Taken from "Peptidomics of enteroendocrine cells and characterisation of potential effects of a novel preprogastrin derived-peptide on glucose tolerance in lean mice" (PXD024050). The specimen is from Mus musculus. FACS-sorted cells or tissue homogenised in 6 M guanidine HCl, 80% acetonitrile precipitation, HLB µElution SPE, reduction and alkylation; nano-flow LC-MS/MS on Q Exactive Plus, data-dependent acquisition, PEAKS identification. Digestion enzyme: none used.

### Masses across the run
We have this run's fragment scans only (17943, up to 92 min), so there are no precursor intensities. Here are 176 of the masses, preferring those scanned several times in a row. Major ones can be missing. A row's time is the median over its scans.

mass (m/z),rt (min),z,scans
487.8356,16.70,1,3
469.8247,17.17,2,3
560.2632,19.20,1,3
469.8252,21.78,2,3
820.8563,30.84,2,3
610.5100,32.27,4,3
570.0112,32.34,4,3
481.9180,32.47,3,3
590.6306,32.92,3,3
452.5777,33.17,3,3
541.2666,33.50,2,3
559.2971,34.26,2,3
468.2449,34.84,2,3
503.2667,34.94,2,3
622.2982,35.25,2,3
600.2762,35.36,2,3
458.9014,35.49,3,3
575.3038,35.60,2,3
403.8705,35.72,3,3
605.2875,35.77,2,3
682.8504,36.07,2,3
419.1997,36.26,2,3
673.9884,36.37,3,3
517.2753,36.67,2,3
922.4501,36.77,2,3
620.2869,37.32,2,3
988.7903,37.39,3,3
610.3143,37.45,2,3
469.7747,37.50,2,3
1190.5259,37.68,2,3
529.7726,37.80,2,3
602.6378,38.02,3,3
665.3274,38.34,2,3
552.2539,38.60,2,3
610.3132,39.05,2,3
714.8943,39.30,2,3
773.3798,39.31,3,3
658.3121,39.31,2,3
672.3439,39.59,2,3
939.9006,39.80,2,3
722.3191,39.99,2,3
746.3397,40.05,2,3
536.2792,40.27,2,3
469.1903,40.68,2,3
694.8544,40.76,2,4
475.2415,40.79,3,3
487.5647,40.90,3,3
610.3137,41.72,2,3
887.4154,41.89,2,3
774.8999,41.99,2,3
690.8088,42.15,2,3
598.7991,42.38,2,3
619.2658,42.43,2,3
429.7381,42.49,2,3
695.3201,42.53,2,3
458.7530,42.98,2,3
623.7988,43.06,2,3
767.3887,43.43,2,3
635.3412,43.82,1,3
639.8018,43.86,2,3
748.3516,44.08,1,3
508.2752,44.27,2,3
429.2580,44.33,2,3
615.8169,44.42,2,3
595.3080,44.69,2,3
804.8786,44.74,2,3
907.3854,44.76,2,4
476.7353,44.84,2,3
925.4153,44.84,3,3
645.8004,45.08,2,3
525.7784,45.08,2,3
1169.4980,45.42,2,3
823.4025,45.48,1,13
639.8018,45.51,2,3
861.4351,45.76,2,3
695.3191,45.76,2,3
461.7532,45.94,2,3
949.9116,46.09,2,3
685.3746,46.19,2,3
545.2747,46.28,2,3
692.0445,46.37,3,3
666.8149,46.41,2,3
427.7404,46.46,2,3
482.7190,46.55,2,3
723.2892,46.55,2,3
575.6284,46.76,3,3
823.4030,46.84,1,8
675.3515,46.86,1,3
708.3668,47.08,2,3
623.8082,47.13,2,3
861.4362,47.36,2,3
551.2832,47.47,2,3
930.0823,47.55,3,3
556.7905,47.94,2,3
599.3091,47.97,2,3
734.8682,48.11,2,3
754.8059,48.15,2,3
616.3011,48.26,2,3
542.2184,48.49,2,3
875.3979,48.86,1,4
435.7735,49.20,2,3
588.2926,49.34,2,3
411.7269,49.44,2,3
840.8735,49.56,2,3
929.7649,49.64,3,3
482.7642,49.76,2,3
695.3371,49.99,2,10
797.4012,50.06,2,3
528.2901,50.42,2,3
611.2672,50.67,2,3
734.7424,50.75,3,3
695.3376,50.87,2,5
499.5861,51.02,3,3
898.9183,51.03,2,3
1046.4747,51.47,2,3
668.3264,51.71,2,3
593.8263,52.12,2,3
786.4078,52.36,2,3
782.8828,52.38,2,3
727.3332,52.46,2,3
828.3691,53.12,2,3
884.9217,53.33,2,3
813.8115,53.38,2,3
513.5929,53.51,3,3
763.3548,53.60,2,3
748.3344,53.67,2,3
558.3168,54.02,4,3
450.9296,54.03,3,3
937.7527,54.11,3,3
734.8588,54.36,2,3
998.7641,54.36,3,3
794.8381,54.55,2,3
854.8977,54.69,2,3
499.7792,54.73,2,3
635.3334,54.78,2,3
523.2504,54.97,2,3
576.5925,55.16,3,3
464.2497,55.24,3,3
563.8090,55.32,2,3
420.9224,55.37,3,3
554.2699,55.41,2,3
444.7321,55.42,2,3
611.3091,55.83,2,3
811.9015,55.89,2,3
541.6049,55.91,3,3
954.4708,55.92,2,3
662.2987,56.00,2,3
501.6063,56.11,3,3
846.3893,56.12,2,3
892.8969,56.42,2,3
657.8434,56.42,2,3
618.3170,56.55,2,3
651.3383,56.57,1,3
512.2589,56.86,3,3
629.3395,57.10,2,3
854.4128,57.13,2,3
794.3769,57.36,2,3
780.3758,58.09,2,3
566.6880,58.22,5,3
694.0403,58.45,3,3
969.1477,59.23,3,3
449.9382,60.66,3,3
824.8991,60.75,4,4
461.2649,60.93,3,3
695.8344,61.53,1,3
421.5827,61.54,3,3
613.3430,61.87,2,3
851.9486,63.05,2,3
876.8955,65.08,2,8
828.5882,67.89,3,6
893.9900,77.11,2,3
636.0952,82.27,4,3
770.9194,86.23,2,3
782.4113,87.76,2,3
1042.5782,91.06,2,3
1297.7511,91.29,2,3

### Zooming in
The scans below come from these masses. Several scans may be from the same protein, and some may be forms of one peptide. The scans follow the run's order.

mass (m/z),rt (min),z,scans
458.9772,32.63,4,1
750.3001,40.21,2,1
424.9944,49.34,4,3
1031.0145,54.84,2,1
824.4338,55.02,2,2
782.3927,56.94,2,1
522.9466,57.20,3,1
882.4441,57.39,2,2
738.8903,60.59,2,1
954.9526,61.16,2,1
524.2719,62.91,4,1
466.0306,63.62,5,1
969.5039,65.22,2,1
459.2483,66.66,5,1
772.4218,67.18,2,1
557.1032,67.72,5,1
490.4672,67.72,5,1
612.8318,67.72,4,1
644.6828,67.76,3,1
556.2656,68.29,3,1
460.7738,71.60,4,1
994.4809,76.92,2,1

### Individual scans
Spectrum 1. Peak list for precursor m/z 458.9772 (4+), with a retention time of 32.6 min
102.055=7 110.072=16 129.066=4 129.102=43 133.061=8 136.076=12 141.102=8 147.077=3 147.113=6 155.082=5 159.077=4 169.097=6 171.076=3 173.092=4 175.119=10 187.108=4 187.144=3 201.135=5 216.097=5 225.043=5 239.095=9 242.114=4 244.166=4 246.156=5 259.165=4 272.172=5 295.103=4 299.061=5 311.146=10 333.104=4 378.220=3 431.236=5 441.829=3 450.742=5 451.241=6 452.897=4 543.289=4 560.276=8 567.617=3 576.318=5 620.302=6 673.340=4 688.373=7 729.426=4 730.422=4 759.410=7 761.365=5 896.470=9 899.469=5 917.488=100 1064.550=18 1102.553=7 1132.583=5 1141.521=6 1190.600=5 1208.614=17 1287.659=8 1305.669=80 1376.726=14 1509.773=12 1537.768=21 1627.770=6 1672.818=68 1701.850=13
What each peak is:
ion	m/z
E immonium	102.055
H immonium	110.072
y1+	175.119
b2+	216.097
internal GSP	242.114
y2+	246.156
y5+	560.276
y6+	688.373
y7+	759.410
y8+	896.470
y10+	1064.550
y12-H2O+	1190.600
y12+	1208.614
y13-H2O+	1287.659
y13+	1305.669
Peptide call: TNGSPAPGSPAHAKGQEAR
Reliability: high

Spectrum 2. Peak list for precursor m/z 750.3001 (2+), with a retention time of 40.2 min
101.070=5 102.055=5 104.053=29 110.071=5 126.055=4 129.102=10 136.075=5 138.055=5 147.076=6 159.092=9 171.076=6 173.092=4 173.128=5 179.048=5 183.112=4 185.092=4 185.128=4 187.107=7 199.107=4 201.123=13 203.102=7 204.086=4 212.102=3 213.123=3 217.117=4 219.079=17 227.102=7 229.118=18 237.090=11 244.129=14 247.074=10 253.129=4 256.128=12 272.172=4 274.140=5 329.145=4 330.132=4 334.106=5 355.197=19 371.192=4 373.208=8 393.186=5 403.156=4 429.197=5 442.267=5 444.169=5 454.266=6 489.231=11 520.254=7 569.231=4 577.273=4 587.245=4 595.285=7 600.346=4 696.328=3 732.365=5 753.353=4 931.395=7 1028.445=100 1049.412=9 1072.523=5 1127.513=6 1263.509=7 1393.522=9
What each peak is:
ion	m/z
Q immonium	101.070
E immonium	102.055
M immonium	104.053
a2+	201.123
y2-H2O+	219.079
b2+	229.118
y2+	237.090
internal NDV	329.145
internal DVD	330.132
y3-H2O+	334.106
b6-H2O+	587.245
b10+	1049.412
b12+	1263.509
Peptide call: VEMGTSSQNDVDMS
Reliability: low

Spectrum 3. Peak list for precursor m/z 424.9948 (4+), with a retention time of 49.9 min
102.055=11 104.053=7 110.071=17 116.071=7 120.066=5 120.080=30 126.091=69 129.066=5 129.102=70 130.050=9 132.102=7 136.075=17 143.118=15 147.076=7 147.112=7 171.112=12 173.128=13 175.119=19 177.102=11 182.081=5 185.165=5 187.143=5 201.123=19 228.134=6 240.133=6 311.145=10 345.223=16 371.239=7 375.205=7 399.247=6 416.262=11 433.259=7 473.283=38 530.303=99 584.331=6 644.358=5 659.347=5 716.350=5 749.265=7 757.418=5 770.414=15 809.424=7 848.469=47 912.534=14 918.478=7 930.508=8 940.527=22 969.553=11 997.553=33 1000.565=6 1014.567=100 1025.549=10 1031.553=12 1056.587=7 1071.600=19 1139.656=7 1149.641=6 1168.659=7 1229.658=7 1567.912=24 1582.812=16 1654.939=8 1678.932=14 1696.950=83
What each peak is: nothing assigned
Peptide call: unknown

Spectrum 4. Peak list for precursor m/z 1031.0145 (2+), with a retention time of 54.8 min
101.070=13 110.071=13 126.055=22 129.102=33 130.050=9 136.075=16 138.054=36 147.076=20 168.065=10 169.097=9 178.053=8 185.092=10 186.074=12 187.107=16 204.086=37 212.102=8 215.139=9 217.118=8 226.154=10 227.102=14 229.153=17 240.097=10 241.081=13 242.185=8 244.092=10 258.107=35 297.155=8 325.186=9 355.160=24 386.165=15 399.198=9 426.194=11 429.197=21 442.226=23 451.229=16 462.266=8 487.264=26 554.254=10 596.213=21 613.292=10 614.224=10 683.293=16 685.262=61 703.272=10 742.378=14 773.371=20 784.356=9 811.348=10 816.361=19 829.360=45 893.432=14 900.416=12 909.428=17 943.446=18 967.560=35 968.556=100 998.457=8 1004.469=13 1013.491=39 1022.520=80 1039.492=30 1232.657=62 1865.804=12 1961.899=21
What each peak is:
ion	m/z
Q immonium	101.070
y1-NH3+	130.050
y1+	147.076
b2-NH3+	169.097
y2-H2O+	258.107
internal PQA	297.155
internal PEQ	355.160
y3-H2O+	386.165
internal PEQA	426.194
internal PEQAQ	554.254
b6+	613.292
internal PEQAQE	683.293
y7-H2O+	811.348
y7+	829.360
b9+	909.428
b10+	1022.520
y9+	1039.492
b12+	1232.657
Peptide call: KGSPDQPQALPLPEQAQEQ
Reliability: high

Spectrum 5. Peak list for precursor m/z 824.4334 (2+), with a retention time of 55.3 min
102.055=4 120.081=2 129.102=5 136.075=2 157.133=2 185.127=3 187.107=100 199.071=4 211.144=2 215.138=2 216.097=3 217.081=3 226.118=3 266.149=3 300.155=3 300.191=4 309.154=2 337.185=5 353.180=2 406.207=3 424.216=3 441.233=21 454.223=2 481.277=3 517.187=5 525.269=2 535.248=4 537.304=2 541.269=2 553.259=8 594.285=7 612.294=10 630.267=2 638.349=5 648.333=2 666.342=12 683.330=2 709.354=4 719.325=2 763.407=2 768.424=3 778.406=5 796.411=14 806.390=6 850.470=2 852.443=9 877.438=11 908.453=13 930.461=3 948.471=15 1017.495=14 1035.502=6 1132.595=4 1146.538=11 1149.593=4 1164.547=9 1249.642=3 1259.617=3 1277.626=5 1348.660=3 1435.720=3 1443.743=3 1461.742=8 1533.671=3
What each peak is:
ion	m/z
E immonium	102.055
a2+	157.133
b2+	185.127
y2+	187.107
internal PPA	266.149
y3+	300.191
internal PPAA	337.185
internal PPGT	353.180
internal PPAAS	424.216
b6+	537.304
internal PPAASE	553.259
b7+	638.349
a9+	768.424
b9-H2O+	778.406
b9+	796.411
y9+	852.443
b13+	1132.595
b15+	1348.660
b16-H2O+	1443.743
b16+	1461.742
Peptide call: ALPPGTTGTPPAASELPA
Reliability: high

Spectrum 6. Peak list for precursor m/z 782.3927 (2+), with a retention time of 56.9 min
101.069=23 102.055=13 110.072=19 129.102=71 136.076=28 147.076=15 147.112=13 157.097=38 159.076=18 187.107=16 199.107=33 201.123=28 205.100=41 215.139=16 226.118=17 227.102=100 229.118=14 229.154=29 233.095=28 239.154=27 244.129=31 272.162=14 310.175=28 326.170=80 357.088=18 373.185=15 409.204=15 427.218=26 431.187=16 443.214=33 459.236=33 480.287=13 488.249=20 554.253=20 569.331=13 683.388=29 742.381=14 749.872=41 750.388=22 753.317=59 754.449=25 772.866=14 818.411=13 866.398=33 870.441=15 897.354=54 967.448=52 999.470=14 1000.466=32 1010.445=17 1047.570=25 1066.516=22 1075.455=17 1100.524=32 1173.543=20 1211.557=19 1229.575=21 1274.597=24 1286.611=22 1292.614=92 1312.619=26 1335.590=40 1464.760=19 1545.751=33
What each peak is:
ion	m/z
y1-H2O+	102.055
b2+	159.076
b3+	272.162
y7+	753.317
y8+	866.398
y9+	967.448
y10+	1066.516
y12-H2O+	1274.597
y12+	1292.614
Peptide call: TGLPEVTIGKC[+57.0215]SSNT
Reliability: high

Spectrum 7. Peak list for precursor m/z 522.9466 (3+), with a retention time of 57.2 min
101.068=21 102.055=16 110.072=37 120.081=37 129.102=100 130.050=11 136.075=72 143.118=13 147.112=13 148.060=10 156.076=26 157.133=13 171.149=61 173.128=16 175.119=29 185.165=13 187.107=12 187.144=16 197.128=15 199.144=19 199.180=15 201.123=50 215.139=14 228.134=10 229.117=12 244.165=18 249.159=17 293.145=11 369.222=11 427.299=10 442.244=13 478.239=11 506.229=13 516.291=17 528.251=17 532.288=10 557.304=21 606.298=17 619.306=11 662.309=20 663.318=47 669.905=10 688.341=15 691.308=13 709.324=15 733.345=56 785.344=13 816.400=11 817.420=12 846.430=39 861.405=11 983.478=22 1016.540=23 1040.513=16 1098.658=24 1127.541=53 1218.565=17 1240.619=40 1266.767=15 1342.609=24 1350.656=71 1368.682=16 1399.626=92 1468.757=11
What each peak is:
ion	m/z
E immonium	102.055
H immonium	110.072
a2+	171.149
y1+	175.119
b2+	199.144
y5+	662.309
b13-NH3++	688.341
y6+	733.345
y7+	846.430
y9+	1040.513
y10+	1127.541
y11+	1240.619
y12+	1368.682
Peptide call: VVQLSGHLAQETER
Reliability: very high

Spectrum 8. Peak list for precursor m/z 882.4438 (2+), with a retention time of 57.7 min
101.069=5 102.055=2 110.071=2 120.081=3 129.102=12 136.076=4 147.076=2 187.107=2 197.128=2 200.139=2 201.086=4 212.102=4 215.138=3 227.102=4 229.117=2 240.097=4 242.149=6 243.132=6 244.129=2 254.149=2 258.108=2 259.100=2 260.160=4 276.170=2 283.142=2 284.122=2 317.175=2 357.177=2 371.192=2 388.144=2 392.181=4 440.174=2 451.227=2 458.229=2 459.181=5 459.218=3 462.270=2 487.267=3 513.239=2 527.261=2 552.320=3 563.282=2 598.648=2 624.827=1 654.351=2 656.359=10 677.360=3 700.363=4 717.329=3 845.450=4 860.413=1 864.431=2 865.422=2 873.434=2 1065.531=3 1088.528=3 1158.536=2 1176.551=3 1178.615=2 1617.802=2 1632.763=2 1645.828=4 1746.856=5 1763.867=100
What each peak is:
ion	m/z
a1+	102.055
F immonium	120.081
b2+	201.086
y2-H2O+	242.149
y2-NH3+	243.132
y2+	260.160
y3-NH3+	371.192
parent-H2O++	873.434
b10-H2O+	1158.536
b10+	1176.551
y14-NH3+	1617.802
b14+	1632.763
Peptide call: EAVEQFQKTDVTQQL
Reliability: high

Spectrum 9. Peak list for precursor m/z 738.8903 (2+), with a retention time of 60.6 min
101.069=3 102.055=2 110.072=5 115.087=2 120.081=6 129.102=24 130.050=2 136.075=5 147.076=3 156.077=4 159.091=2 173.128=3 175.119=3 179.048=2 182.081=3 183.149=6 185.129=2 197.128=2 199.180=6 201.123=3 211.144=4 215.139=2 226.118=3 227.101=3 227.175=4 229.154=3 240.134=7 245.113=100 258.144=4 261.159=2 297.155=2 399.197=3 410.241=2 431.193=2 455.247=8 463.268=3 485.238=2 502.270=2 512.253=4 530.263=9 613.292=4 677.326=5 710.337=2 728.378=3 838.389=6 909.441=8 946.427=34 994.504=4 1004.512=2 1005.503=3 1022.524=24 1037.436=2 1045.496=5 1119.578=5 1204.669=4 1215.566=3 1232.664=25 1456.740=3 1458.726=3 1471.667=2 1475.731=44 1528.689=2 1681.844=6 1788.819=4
Compared with scan 4, the neutral mass is about 584.25 Da lighter. The peaks in common include that scan's b6+, b9+, b10+ and b12+. Moved by the same mass: that scan's y7+ to 245.113 (y2+ here), y9+ to 455.247 (y4+ here).
What each peak is:
ion	m/z
E immonium	102.055
y1-H2O+	130.050
internal LP-CO	183.149
internal AL	185.129
internal LP	211.144
internal QP	226.118
y2-H2O+	227.101
y2+	245.113
internal PQA	297.155
internal PQAL	410.241
y4+	455.247
b5+	485.238
b6+	613.292
b7+	710.337
b9+	909.441
b10-H2O+	1004.512
b10-NH3+	1005.503
b10+	1022.524
b11+	1119.578
a12+	1204.669
b12+	1232.664
Peptide call: KGSPDQPQALPLPE
Reliability: very high

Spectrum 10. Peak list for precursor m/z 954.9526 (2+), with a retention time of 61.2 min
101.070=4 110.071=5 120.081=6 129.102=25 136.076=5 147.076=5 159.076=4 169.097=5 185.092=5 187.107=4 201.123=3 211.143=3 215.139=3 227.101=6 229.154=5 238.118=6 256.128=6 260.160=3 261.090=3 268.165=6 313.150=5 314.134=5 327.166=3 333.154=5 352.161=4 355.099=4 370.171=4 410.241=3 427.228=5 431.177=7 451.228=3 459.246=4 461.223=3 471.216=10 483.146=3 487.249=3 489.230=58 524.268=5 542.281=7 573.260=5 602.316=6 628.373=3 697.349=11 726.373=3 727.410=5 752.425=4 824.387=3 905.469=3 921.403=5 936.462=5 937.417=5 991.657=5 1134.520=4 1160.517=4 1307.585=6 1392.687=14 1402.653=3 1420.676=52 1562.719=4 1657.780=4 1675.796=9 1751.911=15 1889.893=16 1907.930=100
What each peak is:
ion	m/z
Q immonium	101.070
F immonium	120.081
y2-H2O+	159.076
internal PSA-H2O	238.118
internal PSA	256.128
internal PSAG	313.150
internal PSAGG	370.171
y6-H2O+	471.216
y6+	489.230
y7+	602.316
b5+	628.373
b9+	1160.517
b10+	1307.585
a11+	1392.687
b11-H2O+	1402.653
b11+	1420.676
b14-H2O+	1657.780
b14+	1675.796
Peptide call: IKEEKQEC[+57.0215]DFLPSAGGT
Reliability: moderate
Also possible: KIEEKQEC[+57.0215]DFLPSAGGT (very low)

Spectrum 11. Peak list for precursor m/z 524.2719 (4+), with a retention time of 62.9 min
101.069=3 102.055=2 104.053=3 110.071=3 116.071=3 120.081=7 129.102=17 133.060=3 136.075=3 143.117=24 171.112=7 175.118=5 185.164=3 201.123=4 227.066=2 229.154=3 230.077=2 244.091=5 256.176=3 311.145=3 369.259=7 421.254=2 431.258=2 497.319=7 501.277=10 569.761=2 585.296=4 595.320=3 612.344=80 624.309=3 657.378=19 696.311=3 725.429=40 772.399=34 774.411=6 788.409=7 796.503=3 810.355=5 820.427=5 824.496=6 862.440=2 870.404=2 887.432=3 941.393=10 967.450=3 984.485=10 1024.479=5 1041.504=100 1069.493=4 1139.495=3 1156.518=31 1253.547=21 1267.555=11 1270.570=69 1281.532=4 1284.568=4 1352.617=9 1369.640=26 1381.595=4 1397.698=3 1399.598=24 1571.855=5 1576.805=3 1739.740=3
What each peak is:
ion	m/z
b2-NH3++	120.081
y1+	175.118
internal ND	230.077
internal QD	244.091
b2+	256.176
b3+	369.259
b4+	497.319
y5+	501.277
y11-H2O++	569.761
b5-NH3+	595.320
b5+	612.344
y6+	657.378
b6+	725.429
y7+	772.399
a7+	796.503
b7+	824.496
y8-NH3+	870.404
y8+	887.432
y9-NH3+	967.450
y9+	984.485
y10-NH3+	1024.479
y10+	1041.504
y11-NH3+	1139.495
y12-NH3+	1253.547
y12+	1270.570
y13-NH3+	1352.617
y13+	1369.640
Peptide call: RVLQDLVNDGPDDRPAGTR
Reliability: very high
Probable co-eluting peptide: GLDQSKMNC[+57.0215]DRVF [z=3] - b2+ 171.112, y3+ 421.254, y5+ 696.311, y6+ 810.355, y7+ 941.393, y8+ 1069.493, y9+ 1156.518, y11+ 1399.598

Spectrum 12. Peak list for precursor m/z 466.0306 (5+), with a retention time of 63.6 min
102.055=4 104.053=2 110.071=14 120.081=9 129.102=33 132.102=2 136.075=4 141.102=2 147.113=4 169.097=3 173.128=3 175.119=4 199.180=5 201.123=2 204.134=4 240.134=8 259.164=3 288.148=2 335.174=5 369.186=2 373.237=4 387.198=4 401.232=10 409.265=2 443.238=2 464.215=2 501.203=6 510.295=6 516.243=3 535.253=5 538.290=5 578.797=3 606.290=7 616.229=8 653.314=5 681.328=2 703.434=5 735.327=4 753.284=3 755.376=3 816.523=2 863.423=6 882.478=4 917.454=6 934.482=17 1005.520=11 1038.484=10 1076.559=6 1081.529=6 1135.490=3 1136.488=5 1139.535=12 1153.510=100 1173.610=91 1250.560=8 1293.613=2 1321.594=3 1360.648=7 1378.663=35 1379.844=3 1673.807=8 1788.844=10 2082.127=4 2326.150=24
What each peak is:
ion	m/z
M immonium	104.053
H immonium	110.071
F immonium	120.081
internal PA-CO	141.102
internal PA	169.097
y1+	175.119
b3++	201.123
internal PAA	240.134
b2+	288.148
a3+	373.237
b3+	401.232
internal DNRD	501.203
a4+	510.295
b4+	538.290
y11-NH3++	578.797
b5+	653.314
y6+	681.328
y8-NH3+	917.454
y8+	934.482
y9+	1005.520
b8+	1038.484
y10+	1076.559
b9-H2O+	1135.490
b9-NH3+	1136.488
b9+	1153.510
y11+	1173.610
b10+	1250.560
a11+	1293.613
b11+	1321.594
y15+	1673.807
y16+	1788.844
Peptide call: RMLHDNRDDPAAPRQSGSFR
Reliability: very high

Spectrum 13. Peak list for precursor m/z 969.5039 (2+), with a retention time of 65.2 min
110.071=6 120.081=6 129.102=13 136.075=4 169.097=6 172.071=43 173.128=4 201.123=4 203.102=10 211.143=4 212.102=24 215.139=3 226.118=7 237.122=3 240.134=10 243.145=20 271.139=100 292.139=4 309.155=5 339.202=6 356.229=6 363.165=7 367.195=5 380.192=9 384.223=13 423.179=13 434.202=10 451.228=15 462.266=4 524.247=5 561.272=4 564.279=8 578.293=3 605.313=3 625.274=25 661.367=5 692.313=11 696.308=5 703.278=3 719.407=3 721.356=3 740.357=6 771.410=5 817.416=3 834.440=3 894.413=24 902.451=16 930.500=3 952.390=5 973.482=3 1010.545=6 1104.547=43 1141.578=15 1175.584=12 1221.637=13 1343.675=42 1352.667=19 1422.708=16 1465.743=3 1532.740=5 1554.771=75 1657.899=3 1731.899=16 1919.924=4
What each peak is:
ion	m/z
H immonium	110.071
internal PA	169.097
b2+	172.071
y2+	203.102
internal IP	211.143
internal PN	212.102
internal APG	226.118
internal PAA	240.134
a3+	243.145
b3+	271.139
internal PGH	292.139
internal PNP	309.155
a4+	356.229
b4-NH3+	367.195
internal PNPA	380.192
b4+	384.223
internal PGHM	423.179
internal PNPAA	451.228
internal PTAPGH	561.272
b6-NH3+	578.293
y6+	625.274
y7+	696.308
b9-NH3+	817.416
b9+	834.440
y9+	894.413
y11+	1104.547
y12+	1175.584
y14+	1343.675
y16+	1554.771
Peptide call: GNVIPNPAAPLPTAPGHMPS
Reliability: high

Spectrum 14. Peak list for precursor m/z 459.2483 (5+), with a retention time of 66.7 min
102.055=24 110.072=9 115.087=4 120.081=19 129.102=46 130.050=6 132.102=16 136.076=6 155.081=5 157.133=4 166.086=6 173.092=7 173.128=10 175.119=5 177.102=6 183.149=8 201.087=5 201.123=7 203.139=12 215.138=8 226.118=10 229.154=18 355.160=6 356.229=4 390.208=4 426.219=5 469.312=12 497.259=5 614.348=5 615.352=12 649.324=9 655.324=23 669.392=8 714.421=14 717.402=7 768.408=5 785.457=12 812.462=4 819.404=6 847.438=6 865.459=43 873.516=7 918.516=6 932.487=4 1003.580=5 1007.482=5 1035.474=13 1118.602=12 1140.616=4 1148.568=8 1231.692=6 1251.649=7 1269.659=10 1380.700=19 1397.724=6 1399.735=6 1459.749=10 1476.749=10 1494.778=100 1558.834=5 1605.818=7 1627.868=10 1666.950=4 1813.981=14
What each peak is:
ion	m/z
E immonium	102.055
H immonium	110.072
F immonium	120.081
internal TA-H2O	155.081
internal TA	173.092
y1+	175.119
internal EA	201.087
internal PQ	226.118
internal EPQ	355.160
b3+	356.229
y3+	426.219
b4+	469.312
y4+	497.259
y6+	655.324
b6+	669.392
y7+	768.408
y8+	865.459
y10+	1140.616
y11-H2O+	1251.649
y11+	1269.659
y12-NH3+	1380.700
y12+	1397.724
y13+	1494.778
y14-H2O+	1605.818
Peptide call: KINLEAEPQEFKPIGTAHNR
Reliability: very high

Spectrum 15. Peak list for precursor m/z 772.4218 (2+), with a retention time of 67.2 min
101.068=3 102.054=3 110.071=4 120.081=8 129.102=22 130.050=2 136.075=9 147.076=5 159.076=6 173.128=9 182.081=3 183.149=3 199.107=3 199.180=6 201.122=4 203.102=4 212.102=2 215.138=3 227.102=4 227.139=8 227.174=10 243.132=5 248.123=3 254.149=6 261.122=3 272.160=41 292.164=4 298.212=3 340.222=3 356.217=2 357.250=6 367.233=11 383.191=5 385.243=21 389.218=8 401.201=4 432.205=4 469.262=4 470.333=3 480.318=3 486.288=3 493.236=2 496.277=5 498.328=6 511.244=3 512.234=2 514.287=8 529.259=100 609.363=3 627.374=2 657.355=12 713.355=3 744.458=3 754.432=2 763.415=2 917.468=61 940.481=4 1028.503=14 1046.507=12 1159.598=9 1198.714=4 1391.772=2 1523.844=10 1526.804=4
What each peak is:
ion	m/z
E immonium	102.054
y1-NH3+	130.050
Y immonium	136.075
y1+	147.076
b2+	159.076
internal EP-CO	199.107
internal LL-CO	199.180
internal LE-CO	215.138
internal EP	227.102
internal LL	227.174
internal LE	243.132
y2+	248.123
b3-H2O+	254.149
internal PY	261.122
b3+	272.160
internal YK	292.164
internal ALL	298.212
internal LLE	356.217
a4+	357.250
b4-H2O+	367.233
internal PPST	383.191
b4+	385.243
internal PYK	389.218
y4+	432.205
a5+	470.333
b5-H2O+	480.318
b5+	498.328
y5-H2O+	511.244
y5-NH3+	512.234
y5+	529.259
b6-H2O+	609.363
b6+	627.374
y6+	657.355
parent-H2O++	763.415
y8+	917.468
y9-H2O+	1028.503
y9+	1046.507
y10+	1159.598
Peptide call: SALLLEPYKPPSTQ
Reliability: very high

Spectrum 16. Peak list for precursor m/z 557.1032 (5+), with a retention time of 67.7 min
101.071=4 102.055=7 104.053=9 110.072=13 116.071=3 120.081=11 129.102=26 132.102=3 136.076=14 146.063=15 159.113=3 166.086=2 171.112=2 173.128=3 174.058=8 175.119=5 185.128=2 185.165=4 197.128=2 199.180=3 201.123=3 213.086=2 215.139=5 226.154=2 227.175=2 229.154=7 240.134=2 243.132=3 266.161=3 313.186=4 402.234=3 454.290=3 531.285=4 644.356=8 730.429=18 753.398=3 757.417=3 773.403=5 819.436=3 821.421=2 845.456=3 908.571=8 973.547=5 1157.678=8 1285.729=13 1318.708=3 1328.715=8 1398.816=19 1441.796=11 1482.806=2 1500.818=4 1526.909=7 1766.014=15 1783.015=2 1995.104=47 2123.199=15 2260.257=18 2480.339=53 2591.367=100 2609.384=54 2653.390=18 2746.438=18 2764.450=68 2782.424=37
What each peak is:
ion	m/z
Q immonium	101.071
E immonium	102.055
H immonium	110.072
F immonium	120.081
y1-H2O+	129.102
y2-H2O+	226.154
y4+	402.234
y5+	531.285
y6+	644.356
y7+	773.403
y14++	819.436
y22-NH3++	1318.708
y13-H2O+	1482.806
y13+	1500.818
y22+	2653.390
Peptide call: KLRENVFQEHQTLKEKELETGPK
Reliability: high

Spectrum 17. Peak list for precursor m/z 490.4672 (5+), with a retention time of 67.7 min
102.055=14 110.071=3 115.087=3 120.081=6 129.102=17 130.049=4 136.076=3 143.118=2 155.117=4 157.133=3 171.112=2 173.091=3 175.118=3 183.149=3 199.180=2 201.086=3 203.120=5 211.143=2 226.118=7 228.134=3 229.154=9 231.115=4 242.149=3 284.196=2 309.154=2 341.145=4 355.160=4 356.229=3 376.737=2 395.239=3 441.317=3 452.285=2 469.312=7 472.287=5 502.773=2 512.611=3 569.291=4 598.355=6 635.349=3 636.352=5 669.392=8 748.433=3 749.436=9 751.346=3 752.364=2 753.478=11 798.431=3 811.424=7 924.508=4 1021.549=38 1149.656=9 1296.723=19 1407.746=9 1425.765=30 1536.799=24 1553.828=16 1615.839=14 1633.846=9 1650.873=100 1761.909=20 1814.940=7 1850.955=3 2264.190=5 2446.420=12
Against scan 14, the neutral mass is about 156.09 Da heavier. The peaks in common include that scan's b3+, b4+, b6+ and y1+. Moved by the same mass: scan 14's y6+ to 811.424 (y7+ here), y7+ to 924.508 (y8+ here), y10+ to 1296.723 (y11+ here), y11+ to 1425.765 (y12+ here), y12+ to 1553.828 (y13+ here).
What each peak is:
ion	m/z
E immonium	102.055
H immonium	110.071
F immonium	120.081
internal IG-CO	143.118
internal IG	171.112
internal TA	173.091
y1+	175.118
internal PI-CO	183.149
internal EA	201.086
internal PI	211.143
internal PQ	226.118
internal IN	228.134
internal EPQ	355.160
b3+	356.229
a4+	441.317
b4-NH3+	452.285
b4+	469.312
y9-NH3++	502.773
b5+	598.355
b6+	669.392
b7+	798.431
y7+	811.424
y8+	924.508
y10+	1149.656
y11+	1296.723
y12-H2O+	1407.746
y12+	1425.765
y13-NH3+	1536.799
y13+	1553.828
y14-NH3+	1633.846
y14+	1650.873
y15-H2O+	1761.909
y16+	1850.955
Peptide call: KINLEAEPQEFKPIGTAHNRR
Reliability: very high

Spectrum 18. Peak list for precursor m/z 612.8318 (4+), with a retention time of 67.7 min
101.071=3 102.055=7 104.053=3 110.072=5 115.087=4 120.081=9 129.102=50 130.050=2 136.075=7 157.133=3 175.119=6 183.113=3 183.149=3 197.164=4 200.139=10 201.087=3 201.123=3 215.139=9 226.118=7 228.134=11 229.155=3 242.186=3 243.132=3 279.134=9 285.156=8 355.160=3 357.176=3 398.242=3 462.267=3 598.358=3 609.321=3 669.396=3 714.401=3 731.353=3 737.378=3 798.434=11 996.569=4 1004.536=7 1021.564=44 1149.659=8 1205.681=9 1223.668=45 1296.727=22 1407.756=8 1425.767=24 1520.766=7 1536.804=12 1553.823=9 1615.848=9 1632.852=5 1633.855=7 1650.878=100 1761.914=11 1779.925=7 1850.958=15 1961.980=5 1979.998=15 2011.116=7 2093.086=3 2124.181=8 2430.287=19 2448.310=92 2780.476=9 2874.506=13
Same neutral mass as scan 17, in a different charge state and at about the same time. Shared peaks include that scan's b7+, y1+, y10+, y11+, y12+, y13+, y14+ and y16+.
What each peak is:
ion	m/z
Q immonium	101.071
E immonium	102.055
H immonium	110.072
F immonium	120.081
y1+	175.119
internal IN-CO	200.139
internal EA	201.087
internal LE-CO	215.139
internal PQ	226.118
internal IN	228.134
b2+	242.186
internal LE	243.132
internal EPQ	355.160
internal NLE	357.176
b5+	598.358
b6+	669.396
y6-NH3+	737.378
b7+	798.434
y9-NH3+	1004.536
y9+	1021.564
y10+	1149.659
y11+	1296.727
y12-H2O+	1407.756
y12+	1425.767
y13-NH3+	1536.804
y13+	1553.823
y14-NH3+	1633.855
y14+	1650.878
y15-H2O+	1761.914
y15+	1779.925
y16+	1850.958
y17-H2O+	1961.980
y17+	1979.998
y18+	2093.086
parent+	2448.310
Peptide call: KINLEAEPQEFKPIGTAHNRR
Reliability: very high

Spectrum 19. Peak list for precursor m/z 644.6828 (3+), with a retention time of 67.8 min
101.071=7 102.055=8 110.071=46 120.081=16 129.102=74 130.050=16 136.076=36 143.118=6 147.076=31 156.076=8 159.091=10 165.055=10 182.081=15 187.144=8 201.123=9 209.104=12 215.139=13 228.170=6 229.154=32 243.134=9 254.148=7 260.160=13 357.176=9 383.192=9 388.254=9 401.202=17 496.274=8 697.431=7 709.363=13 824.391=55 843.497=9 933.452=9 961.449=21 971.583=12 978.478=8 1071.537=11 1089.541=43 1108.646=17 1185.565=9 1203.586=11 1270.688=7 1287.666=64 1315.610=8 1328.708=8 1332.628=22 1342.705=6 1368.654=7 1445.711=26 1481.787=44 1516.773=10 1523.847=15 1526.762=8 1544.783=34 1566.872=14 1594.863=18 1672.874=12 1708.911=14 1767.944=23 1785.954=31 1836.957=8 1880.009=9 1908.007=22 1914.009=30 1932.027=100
What each peak is:
ion	m/z
Q immonium	101.071
E immonium	102.055
H immonium	110.071
F immonium	120.081
y1-NH3+	130.050
Y immonium	136.076
y1+	147.076
internal VK	228.170
y2-NH3+	243.134
y2+	260.160
internal NEI	357.176
y3+	388.254
b5+	709.363
b6+	824.391
y7+	843.497
a7+	933.452
b7+	961.449
y8+	971.583
b8-H2O+	1071.537
b8+	1089.541
y9+	1108.646
b9-H2O+	1185.565
b9+	1203.586
b10-NH3+	1315.610
b10+	1332.628
b11+	1445.711
b12-H2O+	1526.762
b12+	1544.783
b13+	1672.874
b14-H2O+	1767.944
b14+	1785.954
parent+	1932.027
Peptide call: LRYFEDHKNEIVKIQ
Reliability: very high

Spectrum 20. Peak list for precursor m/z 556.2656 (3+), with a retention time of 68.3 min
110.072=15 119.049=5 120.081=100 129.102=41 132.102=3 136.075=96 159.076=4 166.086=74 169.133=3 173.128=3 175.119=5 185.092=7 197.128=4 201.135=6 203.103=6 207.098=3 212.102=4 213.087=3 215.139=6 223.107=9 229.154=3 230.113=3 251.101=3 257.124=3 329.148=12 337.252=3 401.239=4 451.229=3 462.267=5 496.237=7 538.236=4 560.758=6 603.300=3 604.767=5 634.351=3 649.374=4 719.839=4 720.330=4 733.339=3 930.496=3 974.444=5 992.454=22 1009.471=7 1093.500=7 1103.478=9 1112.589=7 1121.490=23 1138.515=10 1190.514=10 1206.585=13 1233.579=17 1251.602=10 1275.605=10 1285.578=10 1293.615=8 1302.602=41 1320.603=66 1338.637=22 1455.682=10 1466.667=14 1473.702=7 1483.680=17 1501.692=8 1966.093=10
What each peak is:
ion	m/z
H immonium	110.072
F immonium	120.081
Y immonium	136.075
y1+	166.086
b2-H2O+	212.102
b2-NH3+	213.087
internal SY-CO	223.107
b2+	230.113
internal SY	251.101
y2+	329.148
b8-H2O++	496.237
internal ERHD	538.236
b9-H2O++	560.758
b8-NH3+	992.454
b8+	1009.471
b9-NH3+	1121.490
b9+	1138.515
b10-H2O+	1233.579
b10+	1251.602
b11+	1338.637
a12+	1473.702
b12-H2O+	1483.680
b12+	1501.692
Peptide call: QTNKERHDELSYF
Reliability: very high

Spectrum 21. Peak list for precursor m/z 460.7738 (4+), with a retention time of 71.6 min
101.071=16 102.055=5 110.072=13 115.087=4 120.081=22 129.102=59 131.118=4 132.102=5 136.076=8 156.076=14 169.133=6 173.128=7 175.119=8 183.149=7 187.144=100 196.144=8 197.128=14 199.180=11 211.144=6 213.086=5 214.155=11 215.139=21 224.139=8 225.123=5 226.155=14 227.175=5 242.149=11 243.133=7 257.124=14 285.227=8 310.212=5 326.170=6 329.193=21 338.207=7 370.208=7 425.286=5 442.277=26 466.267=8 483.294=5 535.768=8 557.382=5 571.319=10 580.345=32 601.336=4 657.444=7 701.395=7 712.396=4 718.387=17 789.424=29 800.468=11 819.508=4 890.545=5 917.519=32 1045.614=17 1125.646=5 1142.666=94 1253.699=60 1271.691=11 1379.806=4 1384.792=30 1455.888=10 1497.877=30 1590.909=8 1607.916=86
What each peak is:
ion	m/z
Q immonium	101.071
E immonium	102.055
F immonium	120.081
y1+	175.119
a2+	187.144
b2-H2O+	197.128
internal LI-CO	199.180
internal LQ-CO	214.155
b2+	215.139
internal IE-H2O	225.123
internal PK	226.155
internal LI	227.175
internal LQ	242.149
internal IE	243.133
b3-NH3+	326.170
y3+	329.193
internal PKKA	425.286
y4+	442.277
internal EPKK	483.294
y5+	571.319
y15+++	580.345
internal PKKAFE	701.395
y6+	718.387
y7+	789.424
y8+	917.519
y9+	1045.614
y10-NH3+	1125.646
y10+	1142.666
y11-H2O+	1253.699
y12+	1384.792
y13+	1497.877
y14-H2O+	1607.916
Peptide call: TLQLIEPKKAFEIGPR
Reliability: very high

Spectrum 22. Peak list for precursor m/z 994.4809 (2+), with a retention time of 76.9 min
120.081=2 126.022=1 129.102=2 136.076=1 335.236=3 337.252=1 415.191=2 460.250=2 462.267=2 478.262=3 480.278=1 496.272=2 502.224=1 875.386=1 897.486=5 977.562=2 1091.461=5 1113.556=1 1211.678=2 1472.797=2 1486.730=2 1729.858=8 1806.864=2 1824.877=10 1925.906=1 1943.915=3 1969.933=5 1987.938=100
What each peak is:
ion	m/z
F immonium	120.081
Y immonium	136.076
b3+	415.191
b4+	502.224
b7+	875.386
y7+	897.486
b9+	1091.461
y9+	1113.556
y12+	1486.730
y14+	1729.858
b15+	1806.864
parent+	1987.938
Peptide call: [+42.0106]-TDRSPFETDMLTLTRY
Reliability: high

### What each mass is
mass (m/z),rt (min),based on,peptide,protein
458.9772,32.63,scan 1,TNGSPAPGSPAHAKGQEAR,Mpp1
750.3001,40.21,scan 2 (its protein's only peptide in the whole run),VEMGTSSQNDVDMS (uncertain),"Ssr1, if the peptide is right (rests on one peptide)"
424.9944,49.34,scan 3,unassigned,-
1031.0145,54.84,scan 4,KGSPDQPQALPLPEQAQEQ,Apoa4
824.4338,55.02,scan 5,ALPPGTTGTPPAASELPA,Sec31a
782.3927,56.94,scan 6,TGLPEVTIGKC[+57.0215]SSNT,Bpifa2
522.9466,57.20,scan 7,VVQLSGHLAQETER,Apoa4
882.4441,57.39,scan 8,EAVEQFQKTDVTQQL,Apoa4
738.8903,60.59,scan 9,KGSPDQPQALPLPE,Apoa4
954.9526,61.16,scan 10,IKEEKQEC[+57.0215]DFLPSAGGT (uncertain),"Sec31a, if the peptide is right"
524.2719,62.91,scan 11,RVLQDLVNDGPDDRPAGTR,Pdlim3
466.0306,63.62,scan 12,RMLHDNRDDPAAPRQSGSFR,Pdlim3
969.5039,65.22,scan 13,GNVIPNPAAPLPTAPGHMPS,Sec31a
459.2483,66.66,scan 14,KINLEAEPQEFKPIGTAHNR,Pdlim3
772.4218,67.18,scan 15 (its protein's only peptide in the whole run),SALLLEPYKPPSTQ,Get3 (rests on one peptide)
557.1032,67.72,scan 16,KLRENVFQEHQTLKEKELETGPK,Cttn
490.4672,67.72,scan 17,KINLEAEPQEFKPIGTAHNRR,Pdlim3
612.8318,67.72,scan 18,KINLEAEPQEFKPIGTAHNRR,Pdlim3
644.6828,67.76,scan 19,LRYFEDHKNEIVKIQ,Iqgap2
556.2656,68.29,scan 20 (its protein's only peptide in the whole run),QTNKERHDELSYF,Cstb (rests on one peptide)
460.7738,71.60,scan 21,TLQLIEPKKAFEIGPR,Gipc2
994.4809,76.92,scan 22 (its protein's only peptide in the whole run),[+42.0106]-TDRSPFETDMLTLTRY,Fbp2 (rests on one peptide)

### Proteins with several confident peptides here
- Scans 4, 7, 8 and 9: 4 peptides of Apolipoprotein A-IV (Apoa4, P06728). These scans cover residues 44-58, 84-97 and 361-379 of its 395 residues.
- Scans 5 and 13: 2 peptides of Protein transport protein Sec31A (Sec31a, Q3UPL0). These scans cover residues 846-865 and 965-982 of its 1230 residues. Scan 10 may belong here too.
- Scans 11, 12, 14, 17 and 18: 4 peptides of PDZ and LIM domain protein 3 (Pdlim3, O70209). These scans cover residues 102-122 and 187-224 of its 316 residues.